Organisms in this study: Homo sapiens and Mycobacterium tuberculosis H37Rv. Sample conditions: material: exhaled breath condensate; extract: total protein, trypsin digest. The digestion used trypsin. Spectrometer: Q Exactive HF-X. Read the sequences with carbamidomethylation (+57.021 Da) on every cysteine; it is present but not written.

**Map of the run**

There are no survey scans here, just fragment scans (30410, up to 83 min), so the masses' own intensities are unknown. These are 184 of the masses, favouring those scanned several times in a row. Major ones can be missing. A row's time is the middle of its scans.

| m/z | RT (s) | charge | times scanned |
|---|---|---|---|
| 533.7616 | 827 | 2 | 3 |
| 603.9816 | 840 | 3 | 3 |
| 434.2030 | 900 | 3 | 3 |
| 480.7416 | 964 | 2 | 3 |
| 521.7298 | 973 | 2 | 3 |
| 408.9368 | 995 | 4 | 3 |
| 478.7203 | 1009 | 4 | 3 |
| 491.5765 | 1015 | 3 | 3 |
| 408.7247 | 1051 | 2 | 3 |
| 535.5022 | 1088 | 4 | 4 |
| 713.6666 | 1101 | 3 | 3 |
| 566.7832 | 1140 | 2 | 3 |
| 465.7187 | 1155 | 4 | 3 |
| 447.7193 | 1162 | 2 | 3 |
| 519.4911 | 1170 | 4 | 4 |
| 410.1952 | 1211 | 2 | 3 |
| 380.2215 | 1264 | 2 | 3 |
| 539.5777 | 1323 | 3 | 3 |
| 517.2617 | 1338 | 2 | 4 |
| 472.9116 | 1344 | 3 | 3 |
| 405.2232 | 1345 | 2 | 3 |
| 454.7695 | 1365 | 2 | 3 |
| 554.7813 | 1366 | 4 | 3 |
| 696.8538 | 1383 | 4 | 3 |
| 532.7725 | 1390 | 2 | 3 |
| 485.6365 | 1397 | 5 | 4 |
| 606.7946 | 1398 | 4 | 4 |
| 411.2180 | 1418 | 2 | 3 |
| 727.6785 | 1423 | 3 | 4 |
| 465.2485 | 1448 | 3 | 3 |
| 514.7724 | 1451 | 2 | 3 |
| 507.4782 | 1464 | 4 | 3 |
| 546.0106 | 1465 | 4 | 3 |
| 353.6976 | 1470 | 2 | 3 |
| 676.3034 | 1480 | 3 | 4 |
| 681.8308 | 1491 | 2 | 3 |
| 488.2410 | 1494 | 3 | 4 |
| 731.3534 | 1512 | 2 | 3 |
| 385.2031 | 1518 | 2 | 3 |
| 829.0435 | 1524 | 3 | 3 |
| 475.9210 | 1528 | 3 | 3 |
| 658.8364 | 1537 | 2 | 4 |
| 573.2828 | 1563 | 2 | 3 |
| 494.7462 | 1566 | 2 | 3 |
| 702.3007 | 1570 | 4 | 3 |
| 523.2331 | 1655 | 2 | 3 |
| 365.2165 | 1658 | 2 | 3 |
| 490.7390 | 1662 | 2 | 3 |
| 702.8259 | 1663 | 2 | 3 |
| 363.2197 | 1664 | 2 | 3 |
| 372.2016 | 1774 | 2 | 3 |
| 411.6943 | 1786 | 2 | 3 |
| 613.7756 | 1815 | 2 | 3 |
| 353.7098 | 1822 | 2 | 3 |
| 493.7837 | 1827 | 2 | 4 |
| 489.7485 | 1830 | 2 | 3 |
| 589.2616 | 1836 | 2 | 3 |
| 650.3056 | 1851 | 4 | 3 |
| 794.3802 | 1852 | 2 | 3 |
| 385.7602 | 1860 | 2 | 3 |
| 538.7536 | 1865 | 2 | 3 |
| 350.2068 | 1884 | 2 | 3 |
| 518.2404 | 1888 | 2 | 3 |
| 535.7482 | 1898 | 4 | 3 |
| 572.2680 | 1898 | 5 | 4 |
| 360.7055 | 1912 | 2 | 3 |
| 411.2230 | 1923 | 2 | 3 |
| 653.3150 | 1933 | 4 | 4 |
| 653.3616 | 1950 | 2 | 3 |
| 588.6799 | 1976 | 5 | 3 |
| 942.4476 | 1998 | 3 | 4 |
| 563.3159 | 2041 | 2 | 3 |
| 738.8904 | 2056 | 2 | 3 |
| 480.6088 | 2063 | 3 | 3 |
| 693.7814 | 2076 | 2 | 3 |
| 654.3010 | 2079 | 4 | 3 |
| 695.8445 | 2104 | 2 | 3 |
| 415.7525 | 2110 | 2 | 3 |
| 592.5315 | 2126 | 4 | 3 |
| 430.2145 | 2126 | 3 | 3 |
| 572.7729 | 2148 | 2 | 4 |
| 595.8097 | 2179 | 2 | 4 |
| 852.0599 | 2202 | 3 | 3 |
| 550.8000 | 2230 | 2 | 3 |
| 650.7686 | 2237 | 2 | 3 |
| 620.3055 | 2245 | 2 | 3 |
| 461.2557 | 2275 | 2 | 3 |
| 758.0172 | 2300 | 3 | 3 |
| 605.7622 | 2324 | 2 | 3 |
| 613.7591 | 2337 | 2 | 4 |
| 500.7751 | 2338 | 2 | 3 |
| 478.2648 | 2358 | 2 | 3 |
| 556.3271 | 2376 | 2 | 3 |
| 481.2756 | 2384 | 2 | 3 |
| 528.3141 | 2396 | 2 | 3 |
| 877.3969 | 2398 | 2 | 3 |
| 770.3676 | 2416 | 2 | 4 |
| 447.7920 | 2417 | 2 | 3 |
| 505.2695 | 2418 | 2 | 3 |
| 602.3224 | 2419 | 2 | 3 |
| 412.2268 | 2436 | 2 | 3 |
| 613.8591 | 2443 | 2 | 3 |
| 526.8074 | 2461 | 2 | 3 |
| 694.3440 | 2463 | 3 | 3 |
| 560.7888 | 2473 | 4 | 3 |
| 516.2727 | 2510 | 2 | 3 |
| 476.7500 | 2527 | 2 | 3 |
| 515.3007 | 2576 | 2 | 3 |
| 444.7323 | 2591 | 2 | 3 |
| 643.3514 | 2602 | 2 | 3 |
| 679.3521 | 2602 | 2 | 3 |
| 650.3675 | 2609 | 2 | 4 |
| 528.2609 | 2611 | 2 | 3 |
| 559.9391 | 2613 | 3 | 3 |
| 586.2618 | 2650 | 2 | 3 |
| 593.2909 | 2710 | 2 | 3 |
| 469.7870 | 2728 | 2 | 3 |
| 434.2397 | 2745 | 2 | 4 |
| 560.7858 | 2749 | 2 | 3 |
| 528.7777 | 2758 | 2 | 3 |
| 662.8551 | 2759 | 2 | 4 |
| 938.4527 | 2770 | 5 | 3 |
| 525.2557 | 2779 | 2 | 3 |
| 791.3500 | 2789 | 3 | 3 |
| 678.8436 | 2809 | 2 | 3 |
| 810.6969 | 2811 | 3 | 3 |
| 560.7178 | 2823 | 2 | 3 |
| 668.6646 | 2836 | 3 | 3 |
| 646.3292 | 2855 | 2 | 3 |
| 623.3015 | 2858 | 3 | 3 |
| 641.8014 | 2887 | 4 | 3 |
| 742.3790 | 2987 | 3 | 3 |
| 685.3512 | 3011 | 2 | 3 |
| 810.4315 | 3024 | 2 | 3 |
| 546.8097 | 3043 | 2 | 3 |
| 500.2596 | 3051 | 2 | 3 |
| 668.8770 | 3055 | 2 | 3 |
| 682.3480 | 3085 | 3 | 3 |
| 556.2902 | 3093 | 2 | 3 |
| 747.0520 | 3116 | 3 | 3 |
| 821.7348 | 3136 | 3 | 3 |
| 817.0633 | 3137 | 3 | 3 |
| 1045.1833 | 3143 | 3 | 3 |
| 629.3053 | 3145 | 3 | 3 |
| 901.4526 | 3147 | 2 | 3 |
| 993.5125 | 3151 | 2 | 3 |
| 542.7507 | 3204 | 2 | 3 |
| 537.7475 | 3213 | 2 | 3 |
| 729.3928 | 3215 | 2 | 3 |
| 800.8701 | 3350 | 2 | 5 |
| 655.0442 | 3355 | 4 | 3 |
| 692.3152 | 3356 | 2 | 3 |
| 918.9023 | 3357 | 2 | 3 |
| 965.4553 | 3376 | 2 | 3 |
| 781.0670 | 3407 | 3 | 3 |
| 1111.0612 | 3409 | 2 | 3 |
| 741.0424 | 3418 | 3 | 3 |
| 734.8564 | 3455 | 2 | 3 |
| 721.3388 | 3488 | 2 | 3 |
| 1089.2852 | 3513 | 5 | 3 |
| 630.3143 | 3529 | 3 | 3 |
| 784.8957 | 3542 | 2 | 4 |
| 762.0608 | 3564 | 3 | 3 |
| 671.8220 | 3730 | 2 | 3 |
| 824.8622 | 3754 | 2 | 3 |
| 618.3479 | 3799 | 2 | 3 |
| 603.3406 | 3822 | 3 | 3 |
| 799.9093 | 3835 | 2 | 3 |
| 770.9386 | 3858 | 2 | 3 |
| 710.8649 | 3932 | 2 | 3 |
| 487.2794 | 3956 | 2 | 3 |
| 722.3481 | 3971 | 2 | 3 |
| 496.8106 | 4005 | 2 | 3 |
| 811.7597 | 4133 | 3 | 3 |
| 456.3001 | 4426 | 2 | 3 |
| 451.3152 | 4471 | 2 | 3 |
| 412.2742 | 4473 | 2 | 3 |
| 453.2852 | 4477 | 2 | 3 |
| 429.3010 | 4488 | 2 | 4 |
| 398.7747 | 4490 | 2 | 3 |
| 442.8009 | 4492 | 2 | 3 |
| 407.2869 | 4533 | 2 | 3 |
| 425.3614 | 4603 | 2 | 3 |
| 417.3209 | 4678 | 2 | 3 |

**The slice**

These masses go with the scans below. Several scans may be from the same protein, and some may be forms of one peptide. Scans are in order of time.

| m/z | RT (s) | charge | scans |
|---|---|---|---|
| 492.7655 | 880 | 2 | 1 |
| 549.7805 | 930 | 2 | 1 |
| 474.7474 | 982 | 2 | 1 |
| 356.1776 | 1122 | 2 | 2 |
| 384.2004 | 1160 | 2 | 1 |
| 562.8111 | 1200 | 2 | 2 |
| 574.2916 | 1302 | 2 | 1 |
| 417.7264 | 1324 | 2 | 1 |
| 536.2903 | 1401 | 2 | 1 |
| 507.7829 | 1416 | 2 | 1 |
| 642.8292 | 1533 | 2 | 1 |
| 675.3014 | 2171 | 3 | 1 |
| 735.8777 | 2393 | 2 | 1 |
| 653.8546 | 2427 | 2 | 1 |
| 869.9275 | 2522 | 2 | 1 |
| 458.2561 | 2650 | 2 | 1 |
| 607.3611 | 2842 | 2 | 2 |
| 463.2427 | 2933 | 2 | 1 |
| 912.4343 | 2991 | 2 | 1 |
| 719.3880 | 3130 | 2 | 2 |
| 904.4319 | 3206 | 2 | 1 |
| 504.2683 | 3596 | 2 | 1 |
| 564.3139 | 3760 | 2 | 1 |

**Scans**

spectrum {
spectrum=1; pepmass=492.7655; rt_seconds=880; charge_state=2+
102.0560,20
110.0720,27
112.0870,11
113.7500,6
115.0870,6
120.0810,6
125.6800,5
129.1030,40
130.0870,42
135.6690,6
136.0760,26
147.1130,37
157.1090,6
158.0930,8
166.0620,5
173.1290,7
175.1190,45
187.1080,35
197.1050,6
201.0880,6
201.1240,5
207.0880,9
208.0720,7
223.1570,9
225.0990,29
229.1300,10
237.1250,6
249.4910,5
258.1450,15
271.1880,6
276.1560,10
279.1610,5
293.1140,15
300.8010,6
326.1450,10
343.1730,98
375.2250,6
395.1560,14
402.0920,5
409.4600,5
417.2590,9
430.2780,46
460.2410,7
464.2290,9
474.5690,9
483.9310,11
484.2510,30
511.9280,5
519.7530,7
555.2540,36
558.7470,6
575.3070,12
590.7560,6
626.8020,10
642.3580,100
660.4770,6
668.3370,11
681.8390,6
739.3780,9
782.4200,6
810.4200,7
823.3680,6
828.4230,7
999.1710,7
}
ID: RADPDLAAR
Confidence: 99%
Runners-up: none
What each peak is:
642.3580  y6
343.1730  b3
430.2780  y4
175.1190  y1
555.2540  b5
484.2510  precursor-NH3(2+)
112.0870  imm. R-NH3
668.3370  b6
326.1450  b3-NH3
229.1300  y2-NH3
739.3780  b7
158.0930  y1-NH3
828.4230  y8
157.1090  y1-H2O

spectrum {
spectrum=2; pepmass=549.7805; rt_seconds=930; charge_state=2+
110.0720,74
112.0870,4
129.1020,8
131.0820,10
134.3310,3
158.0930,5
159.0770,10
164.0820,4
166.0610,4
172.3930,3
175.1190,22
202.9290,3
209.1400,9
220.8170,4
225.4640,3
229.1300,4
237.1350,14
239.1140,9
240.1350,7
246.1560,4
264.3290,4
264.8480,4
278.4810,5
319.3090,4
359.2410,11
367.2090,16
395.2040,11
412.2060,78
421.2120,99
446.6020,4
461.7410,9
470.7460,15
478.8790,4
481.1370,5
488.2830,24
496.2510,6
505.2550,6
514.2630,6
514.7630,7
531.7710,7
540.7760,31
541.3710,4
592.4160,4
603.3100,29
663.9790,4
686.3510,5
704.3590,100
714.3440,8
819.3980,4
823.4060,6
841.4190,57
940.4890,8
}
ID: ASVHTDELAR
Confidence: 99%
Runners-up: none
What each peak is:
704.3590  y6
421.2120  y7(2+)
412.2060  y7-H2O(2+)
110.0720  imm. H
841.4190  y7
540.7760  precursor-H2O(2+)
603.3100  y5
488.2830  y4
175.1190  y1
367.2090  a4
470.7460  y8(2+)
237.1350  internal VH
359.2410  y3
395.2040  b4
159.0770  b2
131.0820  a2
461.7410  y8-H2O(2+)
239.1140  internal HT
209.1400  internal VH-CO
940.4890  y8
240.1350  b3-H2O
514.7630  y9(2+) M+1
514.2630  y9(2+)
823.4060  y7-H2O
505.2550  y9-H2O(2+)
496.2510  b5
686.3510  y6-H2O
158.0930  y1-NH3
112.0870  imm. R-NH3
229.1300  y2-NH3
246.1560  y2

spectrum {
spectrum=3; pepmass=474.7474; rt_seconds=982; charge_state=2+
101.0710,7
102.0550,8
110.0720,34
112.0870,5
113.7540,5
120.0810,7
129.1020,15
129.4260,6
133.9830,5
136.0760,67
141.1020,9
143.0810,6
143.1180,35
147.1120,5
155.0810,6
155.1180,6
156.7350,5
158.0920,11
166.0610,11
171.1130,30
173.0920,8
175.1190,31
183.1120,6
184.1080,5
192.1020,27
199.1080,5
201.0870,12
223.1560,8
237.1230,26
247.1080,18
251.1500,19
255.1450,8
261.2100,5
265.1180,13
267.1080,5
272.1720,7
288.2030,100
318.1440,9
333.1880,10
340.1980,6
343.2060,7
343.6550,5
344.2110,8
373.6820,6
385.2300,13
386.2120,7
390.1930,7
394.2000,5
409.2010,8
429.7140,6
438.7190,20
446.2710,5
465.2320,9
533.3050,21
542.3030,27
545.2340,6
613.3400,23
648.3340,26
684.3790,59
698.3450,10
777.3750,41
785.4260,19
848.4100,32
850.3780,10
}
ID: YTAAGVNPR
Confidence: 99%
Runners-up: none
What each peak is:
136.0760  imm. Y
684.3790  y7
175.1190  y1
542.3030  y5
237.1230  a2
613.3400  y6
785.4260  y8
247.1080  b2-H2O
265.1180  b2
158.0920  y1-NH3
318.1440  b3-H2O
255.1450  y2-NH3
386.2120  y3
272.1720  y2
112.0870  imm. R-NH3

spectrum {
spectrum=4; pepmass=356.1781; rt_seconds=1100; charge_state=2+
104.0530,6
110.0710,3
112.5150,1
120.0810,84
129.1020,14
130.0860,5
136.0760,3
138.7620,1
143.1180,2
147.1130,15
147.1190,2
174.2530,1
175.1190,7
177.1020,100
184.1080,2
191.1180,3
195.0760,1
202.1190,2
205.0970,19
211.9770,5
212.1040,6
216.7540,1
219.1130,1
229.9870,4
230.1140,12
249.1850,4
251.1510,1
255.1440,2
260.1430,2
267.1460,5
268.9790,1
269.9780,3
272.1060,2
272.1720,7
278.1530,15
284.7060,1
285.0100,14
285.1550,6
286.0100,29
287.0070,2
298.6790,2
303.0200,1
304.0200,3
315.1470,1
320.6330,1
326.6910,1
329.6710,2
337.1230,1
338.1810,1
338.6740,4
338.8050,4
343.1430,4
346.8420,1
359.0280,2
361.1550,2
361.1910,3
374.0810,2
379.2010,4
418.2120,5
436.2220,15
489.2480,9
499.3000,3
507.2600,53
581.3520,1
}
ID: GFAGTMK
Confidence: 99%
Runners-up: none
What each peak is:
177.1020  a2
120.0810  imm. F
507.2600  y5
205.0970  b2
436.2220  y4
147.1130  y1
278.1530  y2
129.1020  y1-H2O
230.1140  internal AGT
489.2480  y5-H2O
212.1040  internal AGT-H2O
104.0530  imm. M
130.0860  y1-NH3
418.2120  y4-H2O
379.2010  y3
361.1910  y3-H2O
191.1180  internal FA-CO
361.1550  internal AGTM
260.1430  y2-H2O
315.1470  b4-H2O
219.1130  internal FA

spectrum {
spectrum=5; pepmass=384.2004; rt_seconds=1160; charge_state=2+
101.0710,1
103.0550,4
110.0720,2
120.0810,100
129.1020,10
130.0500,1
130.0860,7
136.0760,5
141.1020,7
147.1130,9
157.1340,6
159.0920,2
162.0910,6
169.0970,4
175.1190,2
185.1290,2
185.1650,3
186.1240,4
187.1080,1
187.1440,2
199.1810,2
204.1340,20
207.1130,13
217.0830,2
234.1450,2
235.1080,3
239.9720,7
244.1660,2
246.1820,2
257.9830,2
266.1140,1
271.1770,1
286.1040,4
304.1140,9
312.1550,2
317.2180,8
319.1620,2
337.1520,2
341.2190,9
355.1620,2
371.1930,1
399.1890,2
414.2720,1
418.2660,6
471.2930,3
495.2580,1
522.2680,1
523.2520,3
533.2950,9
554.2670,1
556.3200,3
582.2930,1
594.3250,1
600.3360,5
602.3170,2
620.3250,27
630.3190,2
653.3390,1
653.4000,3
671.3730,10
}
ID: FSDTIGK
Confidence: 99%
Runners-up: none
What each peak is:
120.0810  imm. F
620.3250  y6
204.1340  y2
207.1130  a2
129.1020  y1-H2O
533.2950  y5
147.1130  y1
304.1140  internal SDT
317.2180  y3
130.0860  y1-NH3
418.2660  y4
286.1040  internal SDT-H2O
186.1240  y2-H2O
235.1080  b2
602.3170  y6-H2O
217.0830  internal DT
187.1080  y2-NH3

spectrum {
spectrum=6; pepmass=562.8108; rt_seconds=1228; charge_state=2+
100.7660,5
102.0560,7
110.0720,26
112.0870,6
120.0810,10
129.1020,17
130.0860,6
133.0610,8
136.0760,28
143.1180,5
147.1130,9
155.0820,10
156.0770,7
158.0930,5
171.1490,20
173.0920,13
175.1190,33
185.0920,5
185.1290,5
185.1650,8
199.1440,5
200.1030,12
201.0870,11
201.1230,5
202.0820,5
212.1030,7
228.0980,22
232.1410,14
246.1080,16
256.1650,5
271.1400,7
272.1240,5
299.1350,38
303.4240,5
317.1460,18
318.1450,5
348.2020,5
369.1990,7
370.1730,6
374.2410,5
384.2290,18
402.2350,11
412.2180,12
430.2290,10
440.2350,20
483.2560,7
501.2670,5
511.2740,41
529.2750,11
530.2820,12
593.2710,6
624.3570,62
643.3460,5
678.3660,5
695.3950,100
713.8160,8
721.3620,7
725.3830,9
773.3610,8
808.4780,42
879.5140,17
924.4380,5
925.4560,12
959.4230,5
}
ID: SGTALALAAHGR
Confidence: 99%
Runners-up: none
What each peak is:
695.3950  y7
624.3570  y6
808.4780  y8
511.2740  y5
299.1350  b4-H2O
175.1190  y1
110.0720  imm. H
228.0980  b3-H2O
440.2350  y4
317.1460  b4
879.5140  y9
246.1080  b3
232.1410  y2
173.0920  internal TA
412.2180  b5-H2O
402.2350  a5
155.0820  internal TA-H2O
430.2290  b5
483.2560  b6-H2O
369.1990  y3
112.0870  imm. R-NH3
678.3660  y7-NH3
256.1650  internal ALA
501.2670  b6
185.1290  internal AL
158.0930  y1-NH3
348.2020  y7(2+)

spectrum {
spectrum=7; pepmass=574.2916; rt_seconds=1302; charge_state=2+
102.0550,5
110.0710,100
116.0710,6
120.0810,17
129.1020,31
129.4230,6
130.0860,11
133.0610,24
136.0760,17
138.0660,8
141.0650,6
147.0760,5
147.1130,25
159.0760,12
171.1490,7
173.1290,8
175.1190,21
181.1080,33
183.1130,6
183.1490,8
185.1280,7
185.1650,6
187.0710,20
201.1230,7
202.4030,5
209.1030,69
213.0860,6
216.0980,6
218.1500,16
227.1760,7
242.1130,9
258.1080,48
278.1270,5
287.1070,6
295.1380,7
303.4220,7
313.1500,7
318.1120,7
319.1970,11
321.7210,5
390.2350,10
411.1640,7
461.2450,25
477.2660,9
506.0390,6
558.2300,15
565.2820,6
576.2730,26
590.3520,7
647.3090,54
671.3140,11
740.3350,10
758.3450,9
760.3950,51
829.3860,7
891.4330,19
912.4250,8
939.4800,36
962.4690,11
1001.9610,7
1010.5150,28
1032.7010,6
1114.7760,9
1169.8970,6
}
ID: HASDFLSATAK
Confidence: 99%
Runners-up: none
What each peak is:
110.0710  imm. H
209.1030  b2
939.4800  y9
181.1080  a2
129.1020  y1-H2O
1010.5150  y10
147.1130  y1
120.0810  imm. F
218.1500  y2
558.2300  b5
159.0760  internal AS
319.1970  y3
130.0860  y1-NH3
671.3140  b6
740.3350  b7-H2O
390.2350  y4
477.2660  y5
758.3450  b7
912.4250  b9-H2O
590.3520  y6
411.1640  b4
829.3860  b8
201.1230  y2-NH3
141.0650  internal AS-H2O
565.2820  precursor-H2O(2+)
278.1270  b3-H2O
Another precursor seems to contribute: ADAMLADAQSR, charge 2, m/z 574.77; its peaks: y1 175.1190, b2 187.0710, b3 258.1080, y4 461.2450, y5 576.2730, y6 647.3090, y7 760.3950, y8 891.4330, y9 962.4690

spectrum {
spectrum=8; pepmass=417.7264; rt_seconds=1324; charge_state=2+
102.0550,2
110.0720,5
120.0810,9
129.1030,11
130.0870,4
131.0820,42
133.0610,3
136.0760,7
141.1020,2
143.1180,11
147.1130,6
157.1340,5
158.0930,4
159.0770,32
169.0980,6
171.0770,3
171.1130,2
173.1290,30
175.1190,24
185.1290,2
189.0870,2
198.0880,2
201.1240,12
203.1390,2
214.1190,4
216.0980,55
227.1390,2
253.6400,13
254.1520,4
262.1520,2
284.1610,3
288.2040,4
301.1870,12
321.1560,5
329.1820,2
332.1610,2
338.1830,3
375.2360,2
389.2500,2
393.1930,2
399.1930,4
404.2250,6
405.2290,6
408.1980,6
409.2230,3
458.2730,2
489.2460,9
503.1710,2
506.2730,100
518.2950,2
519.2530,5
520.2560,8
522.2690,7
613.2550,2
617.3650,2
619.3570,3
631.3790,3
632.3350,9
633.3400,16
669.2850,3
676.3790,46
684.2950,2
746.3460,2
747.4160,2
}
ID: SAGLPAYR
Confidence: 99%
Runners-up: none
What each peak is:
506.2730  y4
216.0980  b3
676.3790  y6
131.0820  a2
159.0770  b2
175.1190  y1
253.6400  y4(2+)
301.1870  a4
143.1180  internal GL-CO
489.2460  y4-NH3
136.0760  imm. Y
169.0980  internal PA
321.1560  y2-NH3
158.0930  y1-NH3
619.3570  y5
409.2230  y3
338.1830  y2
747.4160  y7
329.1820  b4
198.0880  b3-H2O
141.1020  internal PA-CO
171.1130  internal GL
332.1610  internal PAY

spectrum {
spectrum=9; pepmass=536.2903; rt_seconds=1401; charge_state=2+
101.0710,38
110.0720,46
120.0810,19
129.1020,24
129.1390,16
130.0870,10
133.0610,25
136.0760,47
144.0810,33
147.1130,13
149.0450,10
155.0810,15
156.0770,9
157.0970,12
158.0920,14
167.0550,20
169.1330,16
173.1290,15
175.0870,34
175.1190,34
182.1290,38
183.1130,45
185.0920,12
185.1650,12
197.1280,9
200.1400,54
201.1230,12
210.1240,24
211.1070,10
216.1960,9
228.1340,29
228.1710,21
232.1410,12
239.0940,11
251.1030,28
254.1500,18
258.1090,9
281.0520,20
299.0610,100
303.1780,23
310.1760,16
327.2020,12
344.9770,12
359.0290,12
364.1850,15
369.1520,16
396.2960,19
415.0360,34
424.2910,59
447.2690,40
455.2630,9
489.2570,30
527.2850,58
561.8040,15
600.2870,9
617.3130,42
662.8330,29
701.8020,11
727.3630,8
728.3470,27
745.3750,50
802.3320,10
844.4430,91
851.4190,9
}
ID: QVVQQWAGR
Confidence: 99%
Runners-up: none
What each peak is:
844.4430  y7
527.2850  precursor-H2O(2+)
200.1400  a2
745.3750  y6
617.3130  y5
101.0710  a1
175.1190  y1
489.2570  y4
228.1340  b2
728.3470  y6-NH3
210.1240  b2-H2O
303.1780  y3
310.1760  b3-NH3
158.0920  y1-NH3
327.2020  b3
232.1410  y2
211.1070  b2-NH3
455.2630  b4
600.2870  y5-NH3

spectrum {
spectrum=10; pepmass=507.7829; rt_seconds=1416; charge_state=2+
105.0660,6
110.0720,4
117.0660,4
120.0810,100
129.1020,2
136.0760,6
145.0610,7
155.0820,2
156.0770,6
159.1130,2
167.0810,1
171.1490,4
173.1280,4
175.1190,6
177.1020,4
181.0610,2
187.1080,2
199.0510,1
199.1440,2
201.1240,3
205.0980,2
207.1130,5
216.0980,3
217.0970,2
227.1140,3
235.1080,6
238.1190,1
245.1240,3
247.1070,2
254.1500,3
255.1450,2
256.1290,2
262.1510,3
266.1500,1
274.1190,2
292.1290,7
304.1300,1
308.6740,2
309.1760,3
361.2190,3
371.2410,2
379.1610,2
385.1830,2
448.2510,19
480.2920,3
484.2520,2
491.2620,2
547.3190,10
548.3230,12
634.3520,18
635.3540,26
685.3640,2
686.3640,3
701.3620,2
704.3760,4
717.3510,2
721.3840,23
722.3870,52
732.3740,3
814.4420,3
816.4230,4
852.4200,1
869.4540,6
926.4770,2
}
ID: TVIGASDPVR
Confidence: 25%
Runners-up: none of these [75%]
What each peak is:
448.2510  y9-H2O(2+)
175.1190  y1
173.1280  a2
201.1240  b2
814.4420  y8
701.3620  y7
371.2410  y3

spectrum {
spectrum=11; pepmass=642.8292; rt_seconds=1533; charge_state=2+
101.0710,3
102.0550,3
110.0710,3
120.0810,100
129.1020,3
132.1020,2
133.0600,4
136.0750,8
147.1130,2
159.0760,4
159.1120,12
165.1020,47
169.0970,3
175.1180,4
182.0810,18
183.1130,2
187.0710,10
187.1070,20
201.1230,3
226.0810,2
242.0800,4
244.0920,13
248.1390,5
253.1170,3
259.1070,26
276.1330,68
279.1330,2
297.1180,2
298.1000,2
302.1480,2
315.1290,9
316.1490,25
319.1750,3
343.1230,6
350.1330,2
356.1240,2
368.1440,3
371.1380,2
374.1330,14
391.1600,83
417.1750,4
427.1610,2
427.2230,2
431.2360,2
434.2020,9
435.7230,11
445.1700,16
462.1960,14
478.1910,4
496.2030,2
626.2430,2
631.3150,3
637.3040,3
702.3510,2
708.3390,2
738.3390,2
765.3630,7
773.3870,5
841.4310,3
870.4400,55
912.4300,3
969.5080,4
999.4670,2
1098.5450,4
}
ID: SVEVPAAAENAAR
Confidence: 99%
Runners-up: none
What each peak is:
870.4400  y9
316.1490  b3
187.1070  b2
159.1120  a2
435.7230  y9(2+)
315.1290  internal AEN
773.3870  y8
175.1180  y1
1098.5450  y11
969.5080  y10
631.3150  y6
169.0970  b2-H2O
102.0550  imm. E
702.3510  y7
297.1180  internal AEN-H2O
431.2360  y4

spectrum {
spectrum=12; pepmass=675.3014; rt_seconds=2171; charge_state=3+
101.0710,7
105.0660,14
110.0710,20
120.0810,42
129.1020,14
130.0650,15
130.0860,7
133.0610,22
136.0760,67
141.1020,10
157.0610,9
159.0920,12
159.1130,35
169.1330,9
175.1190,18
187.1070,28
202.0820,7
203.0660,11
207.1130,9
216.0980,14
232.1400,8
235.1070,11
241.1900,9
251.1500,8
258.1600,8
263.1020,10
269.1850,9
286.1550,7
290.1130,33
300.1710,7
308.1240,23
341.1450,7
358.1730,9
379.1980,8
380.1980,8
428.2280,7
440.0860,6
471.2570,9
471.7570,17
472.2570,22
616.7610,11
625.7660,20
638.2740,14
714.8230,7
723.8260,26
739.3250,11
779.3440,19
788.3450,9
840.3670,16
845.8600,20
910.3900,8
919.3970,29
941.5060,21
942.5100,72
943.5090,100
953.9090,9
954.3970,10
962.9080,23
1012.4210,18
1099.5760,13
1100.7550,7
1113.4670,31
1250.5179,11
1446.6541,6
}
ID: VSFDEPVHTGDTTGMGSMR
Confidence: 99%
Runners-up: none
What each peak is:
120.0810  imm. F
159.1130  a2
1113.4670  y11
919.3970  y17(2+)
187.1070  b2
723.8260  y14(2+)
962.9080  y18(2+)
110.0710  imm. H
845.8600  y16(2+)
625.7660  y12(2+)
779.3440  y15-H2O(2+)
1012.4210  y10
175.1190  y1
840.3670  y8
638.2740  y6
739.3250  y7
616.7610  y12-H2O(2+)
1250.5179  y12
954.3970  y18-NH3(2+)
953.9090  y18-H2O(2+)
788.3450  y15(2+)
910.3900  y17-H2O(2+)
714.8230  y14-H2O(2+)
1446.6541  y14

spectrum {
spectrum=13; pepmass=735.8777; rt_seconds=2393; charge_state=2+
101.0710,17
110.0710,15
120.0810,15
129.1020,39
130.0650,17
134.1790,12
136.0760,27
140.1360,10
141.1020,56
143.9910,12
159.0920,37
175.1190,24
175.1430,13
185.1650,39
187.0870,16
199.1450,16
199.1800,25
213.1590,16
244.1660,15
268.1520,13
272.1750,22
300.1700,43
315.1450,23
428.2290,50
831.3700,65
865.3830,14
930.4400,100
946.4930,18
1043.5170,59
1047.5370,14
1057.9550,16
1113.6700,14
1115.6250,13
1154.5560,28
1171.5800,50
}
ID: LWQIVNENNANR
Confidence: 90%
Runners-up: none
What each peak is:
930.4400  y8
831.3700  y7
1043.5170  y9
428.2290  b3
1171.5800  y10
300.1700  b2
185.1650  internal IV-CO
159.0920  imm. W
1154.5560  y10-NH3
175.1190  y1
315.1450  internal WQ
272.1750  a2
101.0710  imm. Q
213.1590  internal IV

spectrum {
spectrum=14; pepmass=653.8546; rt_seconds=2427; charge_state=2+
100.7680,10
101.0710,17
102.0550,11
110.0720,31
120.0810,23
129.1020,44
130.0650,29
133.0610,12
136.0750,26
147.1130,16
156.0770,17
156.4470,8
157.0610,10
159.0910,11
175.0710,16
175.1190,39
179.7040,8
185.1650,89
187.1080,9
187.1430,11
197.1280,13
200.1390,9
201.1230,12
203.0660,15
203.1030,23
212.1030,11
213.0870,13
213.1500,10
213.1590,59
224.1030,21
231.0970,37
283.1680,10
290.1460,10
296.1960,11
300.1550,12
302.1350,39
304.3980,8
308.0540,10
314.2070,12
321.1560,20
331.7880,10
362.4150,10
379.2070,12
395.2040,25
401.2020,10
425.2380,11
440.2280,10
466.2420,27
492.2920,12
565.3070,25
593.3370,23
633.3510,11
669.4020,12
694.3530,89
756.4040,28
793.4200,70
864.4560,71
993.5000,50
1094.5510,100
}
ID: VLTEAVEVAGYR
Confidence: 99%
Runners-up: none
What each peak is:
1094.5510  y10
694.3530  y6
185.1650  a2
864.4560  y8
793.4200  y7
213.1590  b2
993.5000  y9
302.1350  internal TEA
175.1190  y1
231.0970  internal TE
466.2420  y4
136.0750  imm. Y
395.2040  y3
565.3070  y5
203.1030  internal TE-CO
321.1560  y2-NH3
213.0870  internal TE-H2O
300.1550  internal EAV
314.2070  b3
296.1960  b3-H2O
425.2380  b4-H2O
102.0550  imm. E
401.2020  internal TEAV

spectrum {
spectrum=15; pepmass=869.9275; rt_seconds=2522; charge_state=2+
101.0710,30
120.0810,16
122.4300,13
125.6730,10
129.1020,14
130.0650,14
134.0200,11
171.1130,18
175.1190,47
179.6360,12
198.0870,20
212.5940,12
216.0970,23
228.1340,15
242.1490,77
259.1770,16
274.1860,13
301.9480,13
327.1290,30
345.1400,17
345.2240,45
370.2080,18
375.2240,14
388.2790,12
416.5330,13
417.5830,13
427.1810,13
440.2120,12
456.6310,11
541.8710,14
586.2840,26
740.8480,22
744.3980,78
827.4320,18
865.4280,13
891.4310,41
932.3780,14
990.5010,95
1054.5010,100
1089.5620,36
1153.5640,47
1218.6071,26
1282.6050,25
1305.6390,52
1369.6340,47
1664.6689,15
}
ID: AGIQSEVYM[Oxidation]GNLDAVR
Confidence: 99%
Runners-up: none
What each peak is:
1054.5010  y9
990.5010  y9-CH4SO
744.3980  y7
242.1490  b3
1305.6390  y12-CH4SO
175.1190  y1
1153.5640  y10
1369.6340  y12
345.2240  y3
891.4310  y8
1089.5620  y10-CH4SO
101.0710  a2
327.1290  internal QSE-H2O
586.2840  b6
1218.6071  y11-CH4SO
1282.6050  y11
216.0970  internal QS
198.0870  internal QS-H2O
827.4320  y8-CH4SO
370.2080  b4
171.1130  internal GI
345.1400  internal QSE
228.1340  internal NL
274.1860  y2
440.2120  b5-NH3

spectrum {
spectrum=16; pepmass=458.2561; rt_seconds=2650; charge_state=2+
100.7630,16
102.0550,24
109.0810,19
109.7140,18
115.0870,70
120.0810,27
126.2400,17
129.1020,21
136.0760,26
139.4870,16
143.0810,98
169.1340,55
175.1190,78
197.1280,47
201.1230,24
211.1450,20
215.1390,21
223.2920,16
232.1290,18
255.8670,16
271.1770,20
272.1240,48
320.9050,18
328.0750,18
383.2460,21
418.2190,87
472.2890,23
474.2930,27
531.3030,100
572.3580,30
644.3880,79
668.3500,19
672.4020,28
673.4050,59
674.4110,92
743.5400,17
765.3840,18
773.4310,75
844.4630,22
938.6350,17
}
ID: AAELLGWR
Confidence: 99%
Runners-up: none
What each peak is:
531.3030  y4
143.0810  b2
418.2190  y3
644.3880  y5
175.1190  y1
773.4310  y6
115.0870  a2
272.1240  b3
102.0550  imm. E
844.4630  y7

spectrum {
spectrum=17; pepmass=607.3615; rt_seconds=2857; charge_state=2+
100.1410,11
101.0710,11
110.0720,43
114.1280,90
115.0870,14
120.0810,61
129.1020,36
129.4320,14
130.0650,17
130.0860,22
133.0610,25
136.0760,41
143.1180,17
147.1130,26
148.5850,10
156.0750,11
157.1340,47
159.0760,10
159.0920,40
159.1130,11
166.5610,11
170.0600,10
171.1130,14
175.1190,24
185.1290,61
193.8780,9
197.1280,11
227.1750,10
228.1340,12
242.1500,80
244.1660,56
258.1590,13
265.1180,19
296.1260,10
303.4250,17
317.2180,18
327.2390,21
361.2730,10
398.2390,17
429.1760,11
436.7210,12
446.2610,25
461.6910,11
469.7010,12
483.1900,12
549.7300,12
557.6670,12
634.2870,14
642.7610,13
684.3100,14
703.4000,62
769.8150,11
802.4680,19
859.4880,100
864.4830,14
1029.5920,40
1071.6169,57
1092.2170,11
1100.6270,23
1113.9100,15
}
ID: IAGLGVGTVEGLK
Confidence: 99%
Runners-up: none
What each peak is:
859.4880  y9
242.1500  b3
703.4000  y7
185.1290  b2
157.1340  a2
1029.5920  y11
129.1020  y1-H2O
147.1130  y1
446.2610  y4
1100.6270  y12
130.0860  y1-NH3
802.4680  y8
317.2180  y3
228.1340  internal GLG

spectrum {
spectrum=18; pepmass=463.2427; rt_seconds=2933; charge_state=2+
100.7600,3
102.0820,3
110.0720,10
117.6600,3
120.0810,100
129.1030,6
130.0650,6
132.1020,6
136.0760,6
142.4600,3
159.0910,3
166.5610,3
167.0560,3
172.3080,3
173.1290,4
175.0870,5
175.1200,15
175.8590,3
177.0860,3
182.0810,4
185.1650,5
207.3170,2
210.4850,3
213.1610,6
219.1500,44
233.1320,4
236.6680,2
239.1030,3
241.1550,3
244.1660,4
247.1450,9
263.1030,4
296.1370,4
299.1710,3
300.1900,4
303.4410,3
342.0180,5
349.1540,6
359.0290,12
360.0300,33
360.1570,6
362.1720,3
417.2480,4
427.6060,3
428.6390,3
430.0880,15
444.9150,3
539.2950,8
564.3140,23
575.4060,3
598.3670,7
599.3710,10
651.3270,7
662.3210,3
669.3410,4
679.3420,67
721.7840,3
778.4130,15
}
ID: FVDFLER
Confidence: 99%
Runners-up: none
What each peak is:
120.0810  imm. F
679.3420  y5
219.1500  a2
564.3140  y4
778.4130  y6
175.1200  y1
247.1450  b2
417.2480  y3
263.1030  internal DF
362.1720  b3
662.3210  y5-NH3

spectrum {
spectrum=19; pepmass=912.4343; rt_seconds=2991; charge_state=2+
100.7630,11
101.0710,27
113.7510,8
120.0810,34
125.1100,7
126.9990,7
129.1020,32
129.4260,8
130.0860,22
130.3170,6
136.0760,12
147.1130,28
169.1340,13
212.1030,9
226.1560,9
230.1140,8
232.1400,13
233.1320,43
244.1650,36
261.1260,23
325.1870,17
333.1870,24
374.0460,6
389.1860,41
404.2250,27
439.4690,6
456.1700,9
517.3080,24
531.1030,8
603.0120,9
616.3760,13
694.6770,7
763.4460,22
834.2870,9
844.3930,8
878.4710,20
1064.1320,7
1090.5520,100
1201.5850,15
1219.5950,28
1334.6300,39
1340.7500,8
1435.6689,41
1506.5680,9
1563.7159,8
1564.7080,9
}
ID: M[Oxidation]LQTDEPDDFVLATGR
Confidence: 90%
Runners-up: none
What each peak is:
1090.5520  y10
233.1320  a2
389.1860  b3
1435.6689  y13
1334.6300  y12
120.0810  imm. F
1219.5950  y11
404.2250  y4
101.0710  imm. Q
333.1870  y3
517.3080  y5
261.1260  b2
763.4460  y7
878.4710  y8
325.1870  b3-CH4SO
1201.5850  y11-H2O
616.3760  y6
232.1400  y2
212.1030  internal QT-H2O
1564.7080  y14 M+1
1563.7159  y14
230.1140  internal QT

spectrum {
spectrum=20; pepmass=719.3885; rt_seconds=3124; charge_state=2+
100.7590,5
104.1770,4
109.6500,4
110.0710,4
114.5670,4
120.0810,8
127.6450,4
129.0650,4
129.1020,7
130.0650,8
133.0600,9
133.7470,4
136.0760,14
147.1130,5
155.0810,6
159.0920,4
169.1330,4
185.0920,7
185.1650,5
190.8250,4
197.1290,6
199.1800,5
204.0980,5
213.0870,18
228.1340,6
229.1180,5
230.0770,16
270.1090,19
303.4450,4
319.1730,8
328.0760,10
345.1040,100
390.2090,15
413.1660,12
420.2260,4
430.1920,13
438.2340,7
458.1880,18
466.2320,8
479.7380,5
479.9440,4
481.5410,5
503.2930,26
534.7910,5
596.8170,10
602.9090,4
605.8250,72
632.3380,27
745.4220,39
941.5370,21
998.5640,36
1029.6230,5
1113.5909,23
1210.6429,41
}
ID: AGVPDGPVLELASGR
Confidence: 99%
Runners-up: none
What each peak is:
605.8250  y12(2+)
1210.6429  y12
745.4220  y7
998.5640  y10
632.3380  y6
503.2930  y5
1113.5909  y11
941.5370  y9
270.1090  internal PDG
213.0870  internal PD
390.2090  y4
596.8170  y12-H2O(2+)
466.2320  internal PDGPV
319.1730  y3
185.0920  internal PD-CO
197.1290  internal VP
228.1340  b3
155.0810  internal GP
169.1330  internal VP-CO
129.0650  b2

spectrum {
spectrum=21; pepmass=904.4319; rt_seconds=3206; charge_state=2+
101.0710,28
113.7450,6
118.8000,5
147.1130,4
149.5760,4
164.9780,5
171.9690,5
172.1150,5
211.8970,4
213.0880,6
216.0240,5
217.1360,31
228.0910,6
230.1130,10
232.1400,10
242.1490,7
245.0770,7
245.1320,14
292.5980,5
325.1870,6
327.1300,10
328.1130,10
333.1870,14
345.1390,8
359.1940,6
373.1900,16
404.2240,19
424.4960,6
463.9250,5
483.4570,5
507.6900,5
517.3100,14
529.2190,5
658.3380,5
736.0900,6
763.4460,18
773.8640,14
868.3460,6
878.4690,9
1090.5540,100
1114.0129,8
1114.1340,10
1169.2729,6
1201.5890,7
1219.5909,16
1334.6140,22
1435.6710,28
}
Compared with scan 19, the neutral mass is about 16.00 Da lighter. The peaks in common include scan 19's y4, y5, y7, y8, y10, y11, y12 and y13. Moved by the same mass: scan 19's b3 to 373.1900.
ID: MLQTDEPDDFVLATGR
Confidence: 99%
Runners-up: none
What each peak is:
1090.5540  y10
217.1360  a2
101.0710  imm. Q
1435.6710  y13
1334.6140  y12
404.2240  y4
763.4460  y7
373.1900  b3
1219.5909  y11
333.1870  y3
773.8640  y14-NH3(2+)
517.3100  y5
245.1320  b2
232.1400  y2
328.1130  internal PDD
327.1300  internal QTD-H2O
230.1130  internal QT
878.4690  y8
345.1390  internal QTD
242.1490  internal LQ
245.0770  internal DE
1201.5890  y11-H2O
213.0880  internal PD

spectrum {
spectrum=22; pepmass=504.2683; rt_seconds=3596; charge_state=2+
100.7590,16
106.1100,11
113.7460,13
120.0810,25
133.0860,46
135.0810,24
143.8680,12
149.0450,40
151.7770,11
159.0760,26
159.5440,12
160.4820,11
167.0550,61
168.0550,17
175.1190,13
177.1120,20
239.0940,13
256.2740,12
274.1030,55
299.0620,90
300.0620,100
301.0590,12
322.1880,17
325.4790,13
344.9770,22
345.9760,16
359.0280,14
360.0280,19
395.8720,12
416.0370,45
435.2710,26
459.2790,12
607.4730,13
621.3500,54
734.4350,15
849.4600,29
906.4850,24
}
ID: TGDLWLFR
Confidence: 99%
Runners-up: none
What each peak is:
274.1030  b3
621.3500  y4
849.4600  y6
159.0760  b2
435.2710  y3
120.0810  imm. F
906.4850  y7
322.1880  y2
734.4350  y5
175.1190  y1

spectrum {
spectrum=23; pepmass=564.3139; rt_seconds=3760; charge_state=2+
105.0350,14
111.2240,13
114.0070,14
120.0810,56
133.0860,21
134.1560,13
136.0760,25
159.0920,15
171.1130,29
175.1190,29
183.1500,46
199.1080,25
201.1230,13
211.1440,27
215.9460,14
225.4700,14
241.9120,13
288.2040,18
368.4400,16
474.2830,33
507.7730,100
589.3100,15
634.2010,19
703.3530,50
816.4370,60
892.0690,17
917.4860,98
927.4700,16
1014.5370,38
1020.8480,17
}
ID: LPTLNDWLR
Confidence: 99%
Runners-up: none
What each peak is:
507.7730  y8(2+)
917.4860  y7
816.4370  y6
703.3530  y5
183.1500  a2
1014.5370  y8
474.2830  y3
175.1190  y1
171.1130  internal PT-CO
211.1440  b2
199.1080  internal PT
288.2040  y2
589.3100  y4
159.0920  imm. W

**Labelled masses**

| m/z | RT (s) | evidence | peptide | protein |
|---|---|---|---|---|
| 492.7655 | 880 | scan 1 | RADPDLAAR | cyp135B1 |
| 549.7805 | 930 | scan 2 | ASVHTDELAR | gmdA |
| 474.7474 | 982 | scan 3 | YTAAGVNPR | rplC |
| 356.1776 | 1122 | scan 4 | GFAGTMK | rplC |
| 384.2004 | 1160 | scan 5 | FSDTIGK | mce1C |
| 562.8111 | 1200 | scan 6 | SGTALALAAHGR | Possible methyltransferase (L7N687) |
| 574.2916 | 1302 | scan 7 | HASDFLSATAK | lipC |
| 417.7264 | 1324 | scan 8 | SAGLPAYR | mce1C |
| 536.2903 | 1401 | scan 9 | QVVQQWAGR | Conserved protein (O06570) |
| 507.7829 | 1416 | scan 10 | TVIGASDPVR (only a guess) | cyp135B1, if the peptide is right |
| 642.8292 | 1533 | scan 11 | SVEVPAAAENAAR | etfA |
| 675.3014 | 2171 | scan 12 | VSFDEPVHTGDTTGMGSMR | gmdA |
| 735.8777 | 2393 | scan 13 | LWQIVNENNANR | Rv1261c |
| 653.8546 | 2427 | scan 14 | VLTEAVEVAGYR | cyp135B1 |
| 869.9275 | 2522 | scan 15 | AGIQSEVYM[Oxidation]GNLDAVR | gmdA |
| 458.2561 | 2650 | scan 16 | AAELLGWR | gmdA |
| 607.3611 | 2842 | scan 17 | IAGLGVGTVEGLK | mce1C |
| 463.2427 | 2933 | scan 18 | FVDFLER | lipC |
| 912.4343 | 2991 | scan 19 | M[Oxidation]LQTDEPDDFVLATGR | gmdA |
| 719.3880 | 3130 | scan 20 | AGVPDGPVLELASGR | Possible methyltransferase (L7N687) |
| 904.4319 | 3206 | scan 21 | MLQTDEPDDFVLATGR | gmdA |
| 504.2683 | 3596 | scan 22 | TGDLWLFR | Conserved protein (O06570) |
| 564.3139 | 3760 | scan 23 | LPTLNDWLR | Conserved protein (O06570) |

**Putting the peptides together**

- Scans 1 and 14: 2 peptides of Putative cytochrome P450 135B1 (cyp135B1, P9WPM9). These scans cover residues 220-228 and 325-336 of its 472 residues. Scan 10 may belong here too.
- Scans 2, 12, 15, 16, 19 and 21: 5 peptides of GDP-mannose 4,6-dehydratase (gmdA, P71790). These scans cover residues 93-111, 206-221, 236-251 and 296-313 of its 340 residues.
- Scans 3 and 4: 2 peptides of Large ribosomal subunit protein uL3 (rplC, P9WH87). These scans cover residues 70-78 and 122-128 of its 217 residues.
- Scans 5, 8 and 17: 3 peptides of Mce-family protein Mce1C (mce1C, O07415). These scans cover residues 60-72, 182-188 and 338-345 of its 515 residues.
- Scans 6 and 20: 2 peptides of Possible methyltransferase (Rv3322c, L7N687). These scans cover residues 44-70 of its 204 residues.
- Scans 7 and 18: 2 peptides of Esterase LipC (lipC, P96402). These scans cover residues 60-70 and 290-296 of its 403 residues.
- Scans 9, 22 and 23: 3 peptides of Conserved protein (Rv1118c, O06570). These scans cover residues 71-78, 139-147 and 196-204 of its 286 residues.